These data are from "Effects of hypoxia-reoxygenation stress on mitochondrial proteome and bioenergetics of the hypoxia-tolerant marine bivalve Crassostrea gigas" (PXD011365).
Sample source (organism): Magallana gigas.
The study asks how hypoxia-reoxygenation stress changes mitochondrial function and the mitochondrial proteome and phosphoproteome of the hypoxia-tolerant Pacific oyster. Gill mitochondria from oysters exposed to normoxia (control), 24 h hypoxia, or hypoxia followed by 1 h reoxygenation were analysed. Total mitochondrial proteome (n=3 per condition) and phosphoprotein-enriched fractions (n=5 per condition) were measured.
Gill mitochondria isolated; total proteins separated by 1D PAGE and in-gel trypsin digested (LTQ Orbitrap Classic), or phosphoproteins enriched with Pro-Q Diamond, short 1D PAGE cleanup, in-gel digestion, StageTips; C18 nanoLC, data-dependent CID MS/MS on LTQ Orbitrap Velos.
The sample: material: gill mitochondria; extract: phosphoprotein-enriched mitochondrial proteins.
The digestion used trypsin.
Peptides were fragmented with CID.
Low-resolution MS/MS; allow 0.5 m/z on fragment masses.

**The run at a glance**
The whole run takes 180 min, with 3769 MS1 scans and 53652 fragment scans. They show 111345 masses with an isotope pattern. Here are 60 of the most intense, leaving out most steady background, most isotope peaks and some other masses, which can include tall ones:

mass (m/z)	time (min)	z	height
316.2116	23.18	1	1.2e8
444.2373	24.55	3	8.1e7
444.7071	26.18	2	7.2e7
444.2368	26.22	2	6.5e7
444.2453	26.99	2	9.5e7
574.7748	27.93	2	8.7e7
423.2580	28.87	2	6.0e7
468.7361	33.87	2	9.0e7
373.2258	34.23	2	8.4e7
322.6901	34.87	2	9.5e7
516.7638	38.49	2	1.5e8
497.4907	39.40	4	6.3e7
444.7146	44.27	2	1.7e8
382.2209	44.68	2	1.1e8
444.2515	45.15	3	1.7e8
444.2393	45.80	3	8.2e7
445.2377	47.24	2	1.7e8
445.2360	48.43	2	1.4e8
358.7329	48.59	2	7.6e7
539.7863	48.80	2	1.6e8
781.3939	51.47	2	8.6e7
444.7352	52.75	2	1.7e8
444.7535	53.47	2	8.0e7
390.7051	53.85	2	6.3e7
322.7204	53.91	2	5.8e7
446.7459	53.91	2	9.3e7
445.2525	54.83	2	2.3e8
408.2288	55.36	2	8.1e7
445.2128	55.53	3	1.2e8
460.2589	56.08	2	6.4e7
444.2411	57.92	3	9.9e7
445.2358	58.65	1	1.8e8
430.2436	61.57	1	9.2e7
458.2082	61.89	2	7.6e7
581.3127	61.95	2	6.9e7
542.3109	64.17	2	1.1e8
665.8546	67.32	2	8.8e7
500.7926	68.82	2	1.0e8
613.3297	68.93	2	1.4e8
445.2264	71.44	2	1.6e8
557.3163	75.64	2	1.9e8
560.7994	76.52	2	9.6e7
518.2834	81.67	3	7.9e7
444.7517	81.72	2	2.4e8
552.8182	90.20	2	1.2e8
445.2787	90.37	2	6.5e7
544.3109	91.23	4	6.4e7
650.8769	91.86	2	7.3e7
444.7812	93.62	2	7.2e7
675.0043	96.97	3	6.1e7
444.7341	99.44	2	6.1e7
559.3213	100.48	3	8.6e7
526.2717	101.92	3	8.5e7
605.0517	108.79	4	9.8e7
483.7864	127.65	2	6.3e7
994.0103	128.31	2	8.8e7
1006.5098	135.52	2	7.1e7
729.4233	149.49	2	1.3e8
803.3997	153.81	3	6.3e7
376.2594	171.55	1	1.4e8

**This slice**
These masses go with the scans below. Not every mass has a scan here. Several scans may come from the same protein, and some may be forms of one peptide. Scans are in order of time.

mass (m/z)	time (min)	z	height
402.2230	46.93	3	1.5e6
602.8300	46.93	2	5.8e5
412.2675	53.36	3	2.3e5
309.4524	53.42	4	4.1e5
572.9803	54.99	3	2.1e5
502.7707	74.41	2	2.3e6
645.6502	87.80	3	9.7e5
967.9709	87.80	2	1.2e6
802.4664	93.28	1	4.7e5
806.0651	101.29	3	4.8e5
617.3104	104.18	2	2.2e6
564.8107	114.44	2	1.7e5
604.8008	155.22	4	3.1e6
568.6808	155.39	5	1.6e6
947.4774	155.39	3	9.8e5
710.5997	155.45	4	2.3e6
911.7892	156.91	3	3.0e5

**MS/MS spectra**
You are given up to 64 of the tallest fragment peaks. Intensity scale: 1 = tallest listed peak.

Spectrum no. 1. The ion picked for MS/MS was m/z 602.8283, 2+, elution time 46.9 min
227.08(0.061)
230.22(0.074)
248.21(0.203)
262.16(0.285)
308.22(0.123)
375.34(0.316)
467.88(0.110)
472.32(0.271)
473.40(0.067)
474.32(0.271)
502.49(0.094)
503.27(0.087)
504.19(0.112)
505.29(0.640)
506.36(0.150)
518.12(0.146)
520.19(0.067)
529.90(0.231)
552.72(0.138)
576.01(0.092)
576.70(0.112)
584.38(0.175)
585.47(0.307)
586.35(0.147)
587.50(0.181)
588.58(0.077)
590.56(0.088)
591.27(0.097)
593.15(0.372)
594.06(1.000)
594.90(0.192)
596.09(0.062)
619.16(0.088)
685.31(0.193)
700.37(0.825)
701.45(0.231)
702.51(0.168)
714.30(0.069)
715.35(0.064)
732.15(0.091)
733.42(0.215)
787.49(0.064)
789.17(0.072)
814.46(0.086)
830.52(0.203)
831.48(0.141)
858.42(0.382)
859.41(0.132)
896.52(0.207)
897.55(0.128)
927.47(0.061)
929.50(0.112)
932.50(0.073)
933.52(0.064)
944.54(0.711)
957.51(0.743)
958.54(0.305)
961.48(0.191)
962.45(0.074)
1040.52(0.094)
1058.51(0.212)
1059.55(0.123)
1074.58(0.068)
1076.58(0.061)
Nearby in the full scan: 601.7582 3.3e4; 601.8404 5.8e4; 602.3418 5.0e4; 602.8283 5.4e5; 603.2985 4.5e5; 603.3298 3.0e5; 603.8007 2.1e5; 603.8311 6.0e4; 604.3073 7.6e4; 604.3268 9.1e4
Proposed sequence: SRLDLDSAVTK [99%]
From: Small ribosomal subunit protein mS31 (A0A8W8JDX6, Magallana gigas)
Fragment assignments: {"b2-NH3+": 227.08, "y2-H2O+": 230.22, "y2+": 248.21, "b4+": 472.32, "b4+ iso1": 473.40, "y5+": 505.29, "y5+ iso1": 506.36, "b10++": 529.90, "b5+": 585.47, "b5+ iso1": 586.35, "precursor-H2O++": 594.06, "b6+": 700.37, "b6+ iso1": 701.45, "y7+": 733.42, "b7+": 787.49, "b8+": 858.42, "b8+ iso1": 859.41, "a9+": 929.50, "y9-NH3+": 944.54, "b9+": 957.51, "b9+ iso1": 958.54, "y9+": 961.48, "y9+ iso1": 962.45, "b10-H2O+": 1040.52, "b10+": 1058.51, "b10+ iso1": 1059.55}

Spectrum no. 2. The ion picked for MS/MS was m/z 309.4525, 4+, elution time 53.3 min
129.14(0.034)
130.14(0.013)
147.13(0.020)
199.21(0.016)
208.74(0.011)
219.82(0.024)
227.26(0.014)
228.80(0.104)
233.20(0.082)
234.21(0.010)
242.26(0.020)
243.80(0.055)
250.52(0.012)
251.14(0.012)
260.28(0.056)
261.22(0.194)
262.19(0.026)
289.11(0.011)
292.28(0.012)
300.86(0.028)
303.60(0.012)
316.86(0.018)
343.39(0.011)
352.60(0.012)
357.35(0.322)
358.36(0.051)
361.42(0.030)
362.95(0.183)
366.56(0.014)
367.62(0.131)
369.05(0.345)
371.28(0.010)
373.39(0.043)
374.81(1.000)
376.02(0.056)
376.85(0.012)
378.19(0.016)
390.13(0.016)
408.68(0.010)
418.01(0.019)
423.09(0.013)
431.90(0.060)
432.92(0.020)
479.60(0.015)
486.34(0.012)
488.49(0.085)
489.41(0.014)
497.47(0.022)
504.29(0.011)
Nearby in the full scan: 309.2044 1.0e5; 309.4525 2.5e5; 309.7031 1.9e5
Proposed sequence: LKEIQHLLIK [99%]
From: Small ribosomal subunit protein mS31 (A0A8W8JDX6, Magallana gigas)
Fragment assignments: {"y1-H2O+": 129.14, "y1+": 147.13, "y4++": 243.80, "y2+": 260.28, "y3+": 373.39, "y9+++": 374.81, "b7++": 431.90, "b8++ or y8-H2O++": 488.49, "y8++": 497.47}

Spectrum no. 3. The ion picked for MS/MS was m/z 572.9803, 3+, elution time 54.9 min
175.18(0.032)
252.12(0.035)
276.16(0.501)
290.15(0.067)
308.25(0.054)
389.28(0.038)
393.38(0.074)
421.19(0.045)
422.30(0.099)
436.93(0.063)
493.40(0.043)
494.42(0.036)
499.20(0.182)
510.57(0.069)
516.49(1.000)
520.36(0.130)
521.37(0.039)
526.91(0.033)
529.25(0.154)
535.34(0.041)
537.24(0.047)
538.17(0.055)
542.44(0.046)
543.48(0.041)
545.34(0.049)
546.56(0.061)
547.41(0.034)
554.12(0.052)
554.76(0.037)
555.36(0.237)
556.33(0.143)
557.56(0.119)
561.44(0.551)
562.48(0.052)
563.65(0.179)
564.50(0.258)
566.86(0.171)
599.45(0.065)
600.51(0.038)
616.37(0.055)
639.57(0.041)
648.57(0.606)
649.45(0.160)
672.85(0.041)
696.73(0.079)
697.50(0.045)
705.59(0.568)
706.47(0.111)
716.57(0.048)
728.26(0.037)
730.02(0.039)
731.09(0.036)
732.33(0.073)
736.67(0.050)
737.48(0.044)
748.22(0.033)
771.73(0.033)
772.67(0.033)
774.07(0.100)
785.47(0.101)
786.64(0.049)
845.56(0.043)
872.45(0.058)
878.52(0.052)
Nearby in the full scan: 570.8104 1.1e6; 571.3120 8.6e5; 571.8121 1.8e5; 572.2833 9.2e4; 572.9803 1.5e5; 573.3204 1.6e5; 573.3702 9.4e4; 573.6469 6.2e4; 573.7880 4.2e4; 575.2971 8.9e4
Proposed sequence: GLHNPNVLSHQVFVR [99%]
From: Small ribosomal subunit protein mS31 (A0A8W8JDX6, Magallana gigas)
Fragment assignments: {"y1+": 175.18, "b3-H2O+": 290.15, "b3+": 308.25, "y3+": 421.19, "b4+": 422.30, "y7++": 436.93, "y8++": 493.40, "y13+++": 516.49, "y4+": 520.36, "y4+ iso1": 521.37, "b10++": 535.34, "y11++ or y5+": 648.57, "y12++": 705.59, "b7+": 732.33, "y13++": 774.07, "y6+": 785.47, "y6+ iso1": 786.64, "b8+": 845.56, "y7+": 872.45}

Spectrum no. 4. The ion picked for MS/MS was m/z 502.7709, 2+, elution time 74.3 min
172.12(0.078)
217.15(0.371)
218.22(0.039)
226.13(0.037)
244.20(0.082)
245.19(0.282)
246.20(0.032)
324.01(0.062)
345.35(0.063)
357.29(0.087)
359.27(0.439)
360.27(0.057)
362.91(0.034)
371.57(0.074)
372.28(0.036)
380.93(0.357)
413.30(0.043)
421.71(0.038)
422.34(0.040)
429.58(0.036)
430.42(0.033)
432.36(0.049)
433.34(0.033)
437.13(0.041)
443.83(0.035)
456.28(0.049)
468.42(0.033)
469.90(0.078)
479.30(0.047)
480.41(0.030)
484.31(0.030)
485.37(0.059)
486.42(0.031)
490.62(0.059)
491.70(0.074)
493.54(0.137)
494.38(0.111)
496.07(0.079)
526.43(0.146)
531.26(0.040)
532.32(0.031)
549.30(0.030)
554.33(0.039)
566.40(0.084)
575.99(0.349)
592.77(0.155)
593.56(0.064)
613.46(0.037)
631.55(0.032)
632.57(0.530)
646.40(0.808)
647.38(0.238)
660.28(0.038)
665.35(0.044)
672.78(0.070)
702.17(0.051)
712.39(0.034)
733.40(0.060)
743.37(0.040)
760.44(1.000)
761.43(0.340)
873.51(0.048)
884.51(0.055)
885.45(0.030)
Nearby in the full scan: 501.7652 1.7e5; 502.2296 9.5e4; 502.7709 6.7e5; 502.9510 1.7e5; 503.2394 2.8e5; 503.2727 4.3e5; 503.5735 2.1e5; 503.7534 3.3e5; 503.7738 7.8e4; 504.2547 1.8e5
Proposed sequence: MINPGFGIR [99%]
From: Small ribosomal subunit protein mS31 (A0A8W8JDX6, Magallana gigas)
Fragment assignments: {"a2+": 217.15, "b2+": 245.19, "y3+": 345.35, "b3+": 359.27, "b3+ iso1": 360.27, "y7++": 380.93, "b4+": 456.28, "precursor-H2O++": 493.54, "y5+": 549.30, "y6+": 646.40, "y6+ iso1": 647.38, "b6+": 660.28, "y7+": 760.44, "y7+ iso1": 761.43, "y8+": 873.51}

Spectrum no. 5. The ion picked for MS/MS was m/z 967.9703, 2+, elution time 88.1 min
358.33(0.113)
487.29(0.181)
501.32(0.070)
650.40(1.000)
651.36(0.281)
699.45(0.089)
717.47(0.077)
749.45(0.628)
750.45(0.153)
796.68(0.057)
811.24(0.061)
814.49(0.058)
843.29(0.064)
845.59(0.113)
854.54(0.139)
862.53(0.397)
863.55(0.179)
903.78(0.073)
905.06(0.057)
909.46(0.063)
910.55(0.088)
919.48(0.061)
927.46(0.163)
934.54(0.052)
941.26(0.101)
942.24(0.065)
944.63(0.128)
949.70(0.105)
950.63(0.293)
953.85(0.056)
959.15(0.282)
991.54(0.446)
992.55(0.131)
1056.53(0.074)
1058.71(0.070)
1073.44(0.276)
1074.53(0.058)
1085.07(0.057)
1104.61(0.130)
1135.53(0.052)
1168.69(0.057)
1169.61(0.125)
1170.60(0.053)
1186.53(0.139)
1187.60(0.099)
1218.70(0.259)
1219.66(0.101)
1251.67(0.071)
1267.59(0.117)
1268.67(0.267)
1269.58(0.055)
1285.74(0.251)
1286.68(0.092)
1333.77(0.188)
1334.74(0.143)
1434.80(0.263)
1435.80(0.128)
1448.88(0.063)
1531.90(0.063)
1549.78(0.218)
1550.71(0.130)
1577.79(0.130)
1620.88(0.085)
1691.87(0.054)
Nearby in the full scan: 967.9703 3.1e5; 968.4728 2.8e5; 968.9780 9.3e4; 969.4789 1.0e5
Proposed sequence: LNSADTDNLEIVYENPK [99%]
From: Small ribosomal subunit protein mS31 (A0A8W8JDX6, Magallana gigas)
Fragment assignments: {"y3+": 358.33, "y4+": 487.29, "b5+": 501.32, "y5+": 650.40, "y5+ iso1": 651.36, "b7-H2O+": 699.45, "b7+": 717.47, "y6+": 749.45, "y6+ iso1": 750.45, "y14++": 811.24, "b8-NH3+": 814.49, "y7-NH3+ or y15-H2O++": 845.59, "y15++": 854.54, "y7+": 862.53, "y7+ iso1": 863.55, "b9-NH3+": 927.46, "b9+": 944.63, "precursor-H2O++": 959.15, "y8+": 991.54, "y8+ iso1": 992.55, "b10-NH3+": 1056.53, "b10+": 1073.44, "b10+ iso1": 1074.53, "y9+": 1104.61, "b11-H2O+": 1168.69, "b11-NH3+": 1169.61, "b11-NH3+ iso1": 1170.60, "b11+": 1186.53, "b11+ iso1": 1187.60, "y10+": 1218.70, "y10+ iso1": 1219.66, "b12-H2O+": 1267.59, "b12-NH3+": 1268.67, "b12-NH3+ iso1": 1269.58, "b12+": 1285.74, "b12+ iso1": 1286.68, "y11+": 1333.77, "y11+ iso1": 1334.74, "y12+": 1434.80, "y12+ iso1": 1435.80, "b13+": 1448.88, "y13-H2O+": 1531.90, "y13+": 1549.78, "y13+ iso1": 1550.71, "b14+": 1577.79, "y14+": 1620.88, "b15+": 1691.87}

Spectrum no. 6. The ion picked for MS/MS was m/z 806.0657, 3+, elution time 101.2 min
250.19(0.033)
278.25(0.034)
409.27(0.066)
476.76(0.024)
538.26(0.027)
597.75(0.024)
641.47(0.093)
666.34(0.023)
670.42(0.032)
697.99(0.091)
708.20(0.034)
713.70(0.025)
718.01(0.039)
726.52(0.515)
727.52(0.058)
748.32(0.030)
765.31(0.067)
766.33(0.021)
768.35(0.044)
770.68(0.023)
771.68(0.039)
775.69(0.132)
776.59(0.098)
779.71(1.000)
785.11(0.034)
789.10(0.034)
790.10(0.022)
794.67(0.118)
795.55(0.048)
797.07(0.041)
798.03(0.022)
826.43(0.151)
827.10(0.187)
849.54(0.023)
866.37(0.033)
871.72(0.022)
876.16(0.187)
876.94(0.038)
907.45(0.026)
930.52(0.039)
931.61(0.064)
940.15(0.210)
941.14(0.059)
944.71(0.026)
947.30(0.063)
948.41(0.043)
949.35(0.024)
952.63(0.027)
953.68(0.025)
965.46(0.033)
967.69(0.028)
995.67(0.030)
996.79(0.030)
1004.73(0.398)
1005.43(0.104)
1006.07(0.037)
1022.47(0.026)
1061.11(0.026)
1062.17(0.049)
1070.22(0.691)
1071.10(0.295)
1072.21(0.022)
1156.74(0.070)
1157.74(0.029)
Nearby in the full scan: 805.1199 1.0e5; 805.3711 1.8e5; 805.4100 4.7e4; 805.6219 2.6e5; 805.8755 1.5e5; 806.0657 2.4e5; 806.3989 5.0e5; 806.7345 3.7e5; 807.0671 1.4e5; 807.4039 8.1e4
Proposed sequence: NYMEQVTVGLSQNPHLTVEEK [99%]
From: Small ribosomal subunit protein mS31 (A0A8W8JDX6, Magallana gigas)
Fragment assignments: {"a2+": 250.19, "b2+": 278.25, "b3+": 409.27, "b4+": 538.26, "y11++": 641.47, "b5+": 666.34, "y12++": 697.99, "y13++": 726.52, "b6-NH3+": 748.32, "b6+": 765.31, "b6+ iso1": 766.33, "y14++": 775.69, "y15++": 826.43, "b7+": 866.37, "y16++": 876.16, "y17++": 940.15, "y8+": 952.63, "b8+": 965.46, "y18++": 1004.73, "b9-NH3+": 1005.43, "b9+": 1022.47, "y19++": 1070.22}

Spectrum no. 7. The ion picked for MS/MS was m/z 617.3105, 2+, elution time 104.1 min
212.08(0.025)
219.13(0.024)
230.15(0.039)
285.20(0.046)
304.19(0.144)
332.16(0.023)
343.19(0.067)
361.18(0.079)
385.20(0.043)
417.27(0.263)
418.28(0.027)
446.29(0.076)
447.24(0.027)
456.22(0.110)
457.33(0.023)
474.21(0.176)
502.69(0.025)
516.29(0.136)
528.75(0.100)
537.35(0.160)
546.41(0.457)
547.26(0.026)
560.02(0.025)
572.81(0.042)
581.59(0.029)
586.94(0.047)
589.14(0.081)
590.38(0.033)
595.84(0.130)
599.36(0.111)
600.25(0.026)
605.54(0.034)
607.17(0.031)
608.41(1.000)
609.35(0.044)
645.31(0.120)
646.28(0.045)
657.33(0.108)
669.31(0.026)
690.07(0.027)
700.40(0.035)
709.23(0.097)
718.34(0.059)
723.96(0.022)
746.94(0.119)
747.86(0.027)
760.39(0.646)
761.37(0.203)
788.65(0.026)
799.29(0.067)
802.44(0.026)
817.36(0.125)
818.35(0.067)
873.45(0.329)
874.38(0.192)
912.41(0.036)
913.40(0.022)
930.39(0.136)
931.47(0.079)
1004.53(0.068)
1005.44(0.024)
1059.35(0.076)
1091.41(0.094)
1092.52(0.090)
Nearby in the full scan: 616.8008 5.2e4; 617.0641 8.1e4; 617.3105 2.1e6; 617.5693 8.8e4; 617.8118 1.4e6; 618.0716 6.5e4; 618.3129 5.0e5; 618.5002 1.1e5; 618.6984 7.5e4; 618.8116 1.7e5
Proposed sequence: AASMIDEVLER [99%]
From: Small ribosomal subunit protein mS31 (A0A8W8JDX6, Magallana gigas)
Fragment assignments: {"b3-H2O+": 212.08, "b3+": 230.15, "y2+": 304.19, "b4-H2O+": 343.19, "b4+": 361.18, "y3+": 417.27, "y3+ iso1": 418.28, "b5-H2O+": 456.22, "b5-H2O+ iso1": 457.33, "b5+": 474.21, "y8++": 502.69, "y4+": 516.29, "y9-H2O++": 537.35, "y9++": 546.41, "b6+": 589.14, "precursor-H2O++": 608.41, "y5+": 645.31, "y5+ iso1": 646.28, "b7-H2O+": 700.40, "b7+": 718.34, "y6+": 760.39, "y6+ iso1": 761.37, "b8-H2O+": 799.29, "b8+": 817.36, "b8+ iso1": 818.35, "y7+": 873.45, "y7+ iso1": 874.38, "b9-H2O+": 912.41, "b9-H2O+ iso1": 913.40, "b9+": 930.39, "b9+ iso1": 931.47, "y8+": 1004.53, "y8+ iso1": 1005.44, "b10+": 1059.35, "y9+": 1091.41}

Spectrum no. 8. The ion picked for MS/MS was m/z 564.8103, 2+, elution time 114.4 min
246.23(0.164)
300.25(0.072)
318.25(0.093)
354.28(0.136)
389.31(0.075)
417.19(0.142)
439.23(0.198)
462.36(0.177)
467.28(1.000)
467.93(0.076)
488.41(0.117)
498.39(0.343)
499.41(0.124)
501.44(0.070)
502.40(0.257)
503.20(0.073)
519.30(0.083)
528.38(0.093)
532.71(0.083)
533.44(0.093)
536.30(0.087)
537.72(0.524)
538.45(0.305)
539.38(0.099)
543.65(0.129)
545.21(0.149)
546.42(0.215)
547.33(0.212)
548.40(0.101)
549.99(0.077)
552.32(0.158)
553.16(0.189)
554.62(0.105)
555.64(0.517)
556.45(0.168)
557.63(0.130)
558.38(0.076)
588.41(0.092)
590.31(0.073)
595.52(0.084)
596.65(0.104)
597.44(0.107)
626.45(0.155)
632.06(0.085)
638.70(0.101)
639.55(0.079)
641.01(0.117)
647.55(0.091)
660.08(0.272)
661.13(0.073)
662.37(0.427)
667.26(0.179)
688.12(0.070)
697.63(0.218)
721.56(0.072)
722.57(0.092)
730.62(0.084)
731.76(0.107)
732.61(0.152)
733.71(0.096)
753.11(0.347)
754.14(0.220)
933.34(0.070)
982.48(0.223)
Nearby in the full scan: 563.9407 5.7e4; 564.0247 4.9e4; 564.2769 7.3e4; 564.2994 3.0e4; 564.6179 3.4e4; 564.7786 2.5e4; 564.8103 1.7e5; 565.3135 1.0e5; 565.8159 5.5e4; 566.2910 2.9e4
Proposed sequence: (pyro)-QLELVTSEVK [98%]
From: Small ribosomal subunit protein mS31 (A0A8W8JDX6, Magallana gigas)
Fragment assignments: {"y2+": 246.23, "b3+": 354.28, "a4+": 439.23, "y4+": 462.36, "b4+": 467.28, "precursor-H2O++": 555.64, "y6+": 662.37, "b6+": 667.26, "b9+": 982.48}

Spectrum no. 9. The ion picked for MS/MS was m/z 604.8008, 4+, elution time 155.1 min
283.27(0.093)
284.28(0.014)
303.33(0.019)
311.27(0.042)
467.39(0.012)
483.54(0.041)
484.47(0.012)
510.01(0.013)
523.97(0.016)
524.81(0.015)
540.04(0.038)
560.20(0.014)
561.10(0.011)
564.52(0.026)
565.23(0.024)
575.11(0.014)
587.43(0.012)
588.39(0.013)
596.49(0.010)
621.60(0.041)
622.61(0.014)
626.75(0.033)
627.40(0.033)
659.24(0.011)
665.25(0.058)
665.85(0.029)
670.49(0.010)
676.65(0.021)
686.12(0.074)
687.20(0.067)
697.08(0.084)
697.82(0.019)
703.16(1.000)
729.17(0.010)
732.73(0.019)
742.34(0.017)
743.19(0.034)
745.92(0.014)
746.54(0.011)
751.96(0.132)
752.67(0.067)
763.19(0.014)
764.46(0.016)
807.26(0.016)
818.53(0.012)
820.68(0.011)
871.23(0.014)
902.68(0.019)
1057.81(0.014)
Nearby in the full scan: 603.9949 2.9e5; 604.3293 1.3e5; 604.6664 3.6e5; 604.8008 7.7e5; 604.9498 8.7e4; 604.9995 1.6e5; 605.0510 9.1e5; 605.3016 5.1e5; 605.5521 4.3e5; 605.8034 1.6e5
Proposed sequence: YFLDHQELEYLFSEALDKR [99%]
From: Small ribosomal subunit protein mS31 (A0A8W8JDX6, Magallana gigas)
Fragment assignments: {"a2+": 283.27, "b2+": 311.27, "y8++": 483.54, "y9++": 540.04, "y10++": 621.60, "y16+++": 665.25, "y11++": 686.12, "y17-H2O+++": 697.08, "y17+++": 703.16, "y18+++": 751.96}

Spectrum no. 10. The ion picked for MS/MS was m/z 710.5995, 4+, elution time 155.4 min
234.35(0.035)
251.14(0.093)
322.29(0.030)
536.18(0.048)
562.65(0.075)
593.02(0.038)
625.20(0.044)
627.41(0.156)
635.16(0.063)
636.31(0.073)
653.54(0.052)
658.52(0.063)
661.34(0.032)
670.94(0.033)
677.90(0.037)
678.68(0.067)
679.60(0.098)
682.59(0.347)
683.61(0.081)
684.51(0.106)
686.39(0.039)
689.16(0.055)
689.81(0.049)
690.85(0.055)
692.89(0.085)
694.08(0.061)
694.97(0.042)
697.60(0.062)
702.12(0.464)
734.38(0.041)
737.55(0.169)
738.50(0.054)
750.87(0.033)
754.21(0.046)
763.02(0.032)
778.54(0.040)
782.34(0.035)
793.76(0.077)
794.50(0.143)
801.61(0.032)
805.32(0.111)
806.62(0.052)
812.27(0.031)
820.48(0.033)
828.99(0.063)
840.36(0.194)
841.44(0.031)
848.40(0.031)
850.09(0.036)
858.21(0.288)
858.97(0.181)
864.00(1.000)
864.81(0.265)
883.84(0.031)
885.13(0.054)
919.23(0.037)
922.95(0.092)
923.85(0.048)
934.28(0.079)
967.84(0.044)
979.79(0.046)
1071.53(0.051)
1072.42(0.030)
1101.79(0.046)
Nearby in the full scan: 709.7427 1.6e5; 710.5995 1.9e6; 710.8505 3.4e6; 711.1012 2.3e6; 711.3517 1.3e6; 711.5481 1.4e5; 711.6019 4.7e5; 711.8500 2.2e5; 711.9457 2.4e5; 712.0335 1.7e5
Proposed sequence: LHASTKEDLEEISAMIHEAVTNESGK [99%]
From: Small ribosomal subunit protein mS31 (A0A8W8JDX6, Magallana gigas)
Fragment assignments: {"b2+": 251.14, "b3+": 322.29, "b11++": 627.41, "y6+": 635.16, "y7+": 734.38, "y14++": 737.55, "b14++": 763.02, "y15++": 793.76, "y8+": 805.32, "y23+++": 840.36, "y24+++": 864.00, "y17++": 922.95, "y9+": 934.28, "y10+": 1071.53, "y10+ iso1": 1072.42}

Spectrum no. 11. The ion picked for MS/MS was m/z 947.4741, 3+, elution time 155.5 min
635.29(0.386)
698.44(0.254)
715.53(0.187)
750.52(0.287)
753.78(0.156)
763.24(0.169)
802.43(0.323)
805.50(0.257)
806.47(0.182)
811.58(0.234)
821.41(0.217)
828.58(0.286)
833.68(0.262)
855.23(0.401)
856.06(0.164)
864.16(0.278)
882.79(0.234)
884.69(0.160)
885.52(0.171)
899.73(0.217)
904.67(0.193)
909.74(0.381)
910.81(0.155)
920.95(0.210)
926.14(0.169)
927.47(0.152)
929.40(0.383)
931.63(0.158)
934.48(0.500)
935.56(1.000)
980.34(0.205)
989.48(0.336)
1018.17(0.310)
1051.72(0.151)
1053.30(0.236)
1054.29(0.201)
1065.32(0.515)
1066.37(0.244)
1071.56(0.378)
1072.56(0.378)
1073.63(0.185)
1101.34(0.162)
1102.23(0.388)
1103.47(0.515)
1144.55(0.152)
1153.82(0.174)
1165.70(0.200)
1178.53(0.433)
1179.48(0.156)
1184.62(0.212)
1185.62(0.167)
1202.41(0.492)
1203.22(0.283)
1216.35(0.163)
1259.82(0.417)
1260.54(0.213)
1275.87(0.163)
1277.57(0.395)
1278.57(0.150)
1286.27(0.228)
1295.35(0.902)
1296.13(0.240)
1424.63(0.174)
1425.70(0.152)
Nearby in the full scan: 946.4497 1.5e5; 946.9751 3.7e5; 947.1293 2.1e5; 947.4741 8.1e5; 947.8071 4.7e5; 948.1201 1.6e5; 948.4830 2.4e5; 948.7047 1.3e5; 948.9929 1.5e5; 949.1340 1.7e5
Proposed sequence: LHASTKEDLEEISAMIHEAVTNESGK via the M+1 peak [90%]
From: Small ribosomal subunit protein mS31 (A0A8W8JDX6, Magallana gigas)
Fragment assignments: {"y6+": 635.29, "b14++": 763.24, "y8+": 805.50, "b15++": 828.58, "y25+++": 909.74, "y9+": 934.48, "b18++": 1018.17, "y10+": 1071.56, "b20++": 1103.47, "b21++": 1153.82, "y21++": 1165.70, "y11+": 1184.62, "y11+ iso1": 1185.62, "y22++": 1216.35, "y23++": 1259.82, "y24++": 1295.35}

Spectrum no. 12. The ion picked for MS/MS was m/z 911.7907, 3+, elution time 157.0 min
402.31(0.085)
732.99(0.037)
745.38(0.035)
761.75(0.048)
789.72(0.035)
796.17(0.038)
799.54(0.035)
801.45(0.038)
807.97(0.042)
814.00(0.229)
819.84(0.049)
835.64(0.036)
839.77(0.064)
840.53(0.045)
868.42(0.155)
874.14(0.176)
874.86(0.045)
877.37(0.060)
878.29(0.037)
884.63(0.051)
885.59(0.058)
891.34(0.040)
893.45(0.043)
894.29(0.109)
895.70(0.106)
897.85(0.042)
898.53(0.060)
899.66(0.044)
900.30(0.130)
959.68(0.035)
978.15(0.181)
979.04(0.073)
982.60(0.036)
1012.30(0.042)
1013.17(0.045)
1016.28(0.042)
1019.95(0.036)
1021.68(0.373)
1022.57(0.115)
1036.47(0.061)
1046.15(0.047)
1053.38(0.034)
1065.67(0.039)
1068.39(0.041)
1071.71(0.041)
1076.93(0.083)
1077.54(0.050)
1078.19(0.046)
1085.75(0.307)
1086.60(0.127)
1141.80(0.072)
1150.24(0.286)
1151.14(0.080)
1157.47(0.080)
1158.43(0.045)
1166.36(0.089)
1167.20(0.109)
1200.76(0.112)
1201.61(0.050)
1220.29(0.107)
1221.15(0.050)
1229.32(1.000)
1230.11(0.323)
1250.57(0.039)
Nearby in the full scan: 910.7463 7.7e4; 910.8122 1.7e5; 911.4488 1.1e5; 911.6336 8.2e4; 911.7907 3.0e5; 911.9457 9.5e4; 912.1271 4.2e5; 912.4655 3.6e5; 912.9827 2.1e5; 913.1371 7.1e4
Proposed sequence: LYGTEQSFETIESLVYKEVDNIR [99%]
From: Small ribosomal subunit protein mS31 (A0A8W8JDX6, Magallana gigas)
Fragment assignments: {"y3+": 402.31, "y12++": 732.99, "y6+": 745.38, "y22+++": 874.14, "y15-H2O++": 895.70, "y16++": 978.15, "y17++": 1021.68, "y8+": 1036.47, "y18-H2O++ or y18-NH3++": 1076.93, "y18++": 1085.75, "y19++": 1150.24, "b20++": 1166.36, "y20++": 1200.76, "y21-H2O++": 1220.29, "y21++": 1229.32}

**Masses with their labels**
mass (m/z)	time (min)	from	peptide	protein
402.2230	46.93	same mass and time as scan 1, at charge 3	SRLDLDSAVTK	Small ribosomal subunit protein mS31 (A0A8W8JDX6)
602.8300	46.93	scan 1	SRLDLDSAVTK	Small ribosomal subunit protein mS31 (A0A8W8JDX6)
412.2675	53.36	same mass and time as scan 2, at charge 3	LKEIQHLLIK	Small ribosomal subunit protein mS31 (A0A8W8JDX6)
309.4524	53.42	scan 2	LKEIQHLLIK	Small ribosomal subunit protein mS31 (A0A8W8JDX6)
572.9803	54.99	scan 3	GLHNPNVLSHQVFVR	Small ribosomal subunit protein mS31 (A0A8W8JDX6)
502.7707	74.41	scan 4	MINPGFGIR	Small ribosomal subunit protein mS31 (A0A8W8JDX6)
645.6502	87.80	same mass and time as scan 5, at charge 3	LNSADTDNLEIVYENPK	Small ribosomal subunit protein mS31 (A0A8W8JDX6)
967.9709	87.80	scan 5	LNSADTDNLEIVYENPK	Small ribosomal subunit protein mS31 (A0A8W8JDX6)
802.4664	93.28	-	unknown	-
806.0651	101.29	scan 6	NYMEQVTVGLSQNPHLTVEEK	Small ribosomal subunit protein mS31 (A0A8W8JDX6)
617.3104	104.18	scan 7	AASMIDEVLER	Small ribosomal subunit protein mS31 (A0A8W8JDX6)
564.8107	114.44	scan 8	(pyro)-QLELVTSEVK	Small ribosomal subunit protein mS31 (A0A8W8JDX6)
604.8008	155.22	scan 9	YFLDHQELEYLFSEALDKR	Small ribosomal subunit protein mS31 (A0A8W8JDX6)
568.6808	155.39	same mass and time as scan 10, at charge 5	LHASTKEDLEEISAMIHEAVTNESGK	Small ribosomal subunit protein mS31 (A0A8W8JDX6)
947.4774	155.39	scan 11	LHASTKEDLEEISAMIHEAVTNESGK via the M+1 peak	Small ribosomal subunit protein mS31 (A0A8W8JDX6)
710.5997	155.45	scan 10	LHASTKEDLEEISAMIHEAVTNESGK	Small ribosomal subunit protein mS31 (A0A8W8JDX6)
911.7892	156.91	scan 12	LYGTEQSFETIESLVYKEVDNIR	Small ribosomal subunit protein mS31 (A0A8W8JDX6)

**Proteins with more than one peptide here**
- Scans 1, 2, 3, 4, 5, 6, 7, 8, 9, 10, 11 and 12: 11 peptides of Small ribosomal subunit protein mS31 (A0A8W8JDX6, Magallana gigas). These scans cover residues 819-829, 882-890, 984-1006, 1061-1070, 1086-1111, 1147-1188, 1236-1246, 1273-1291 and 1407-1427 of its 1473 residues.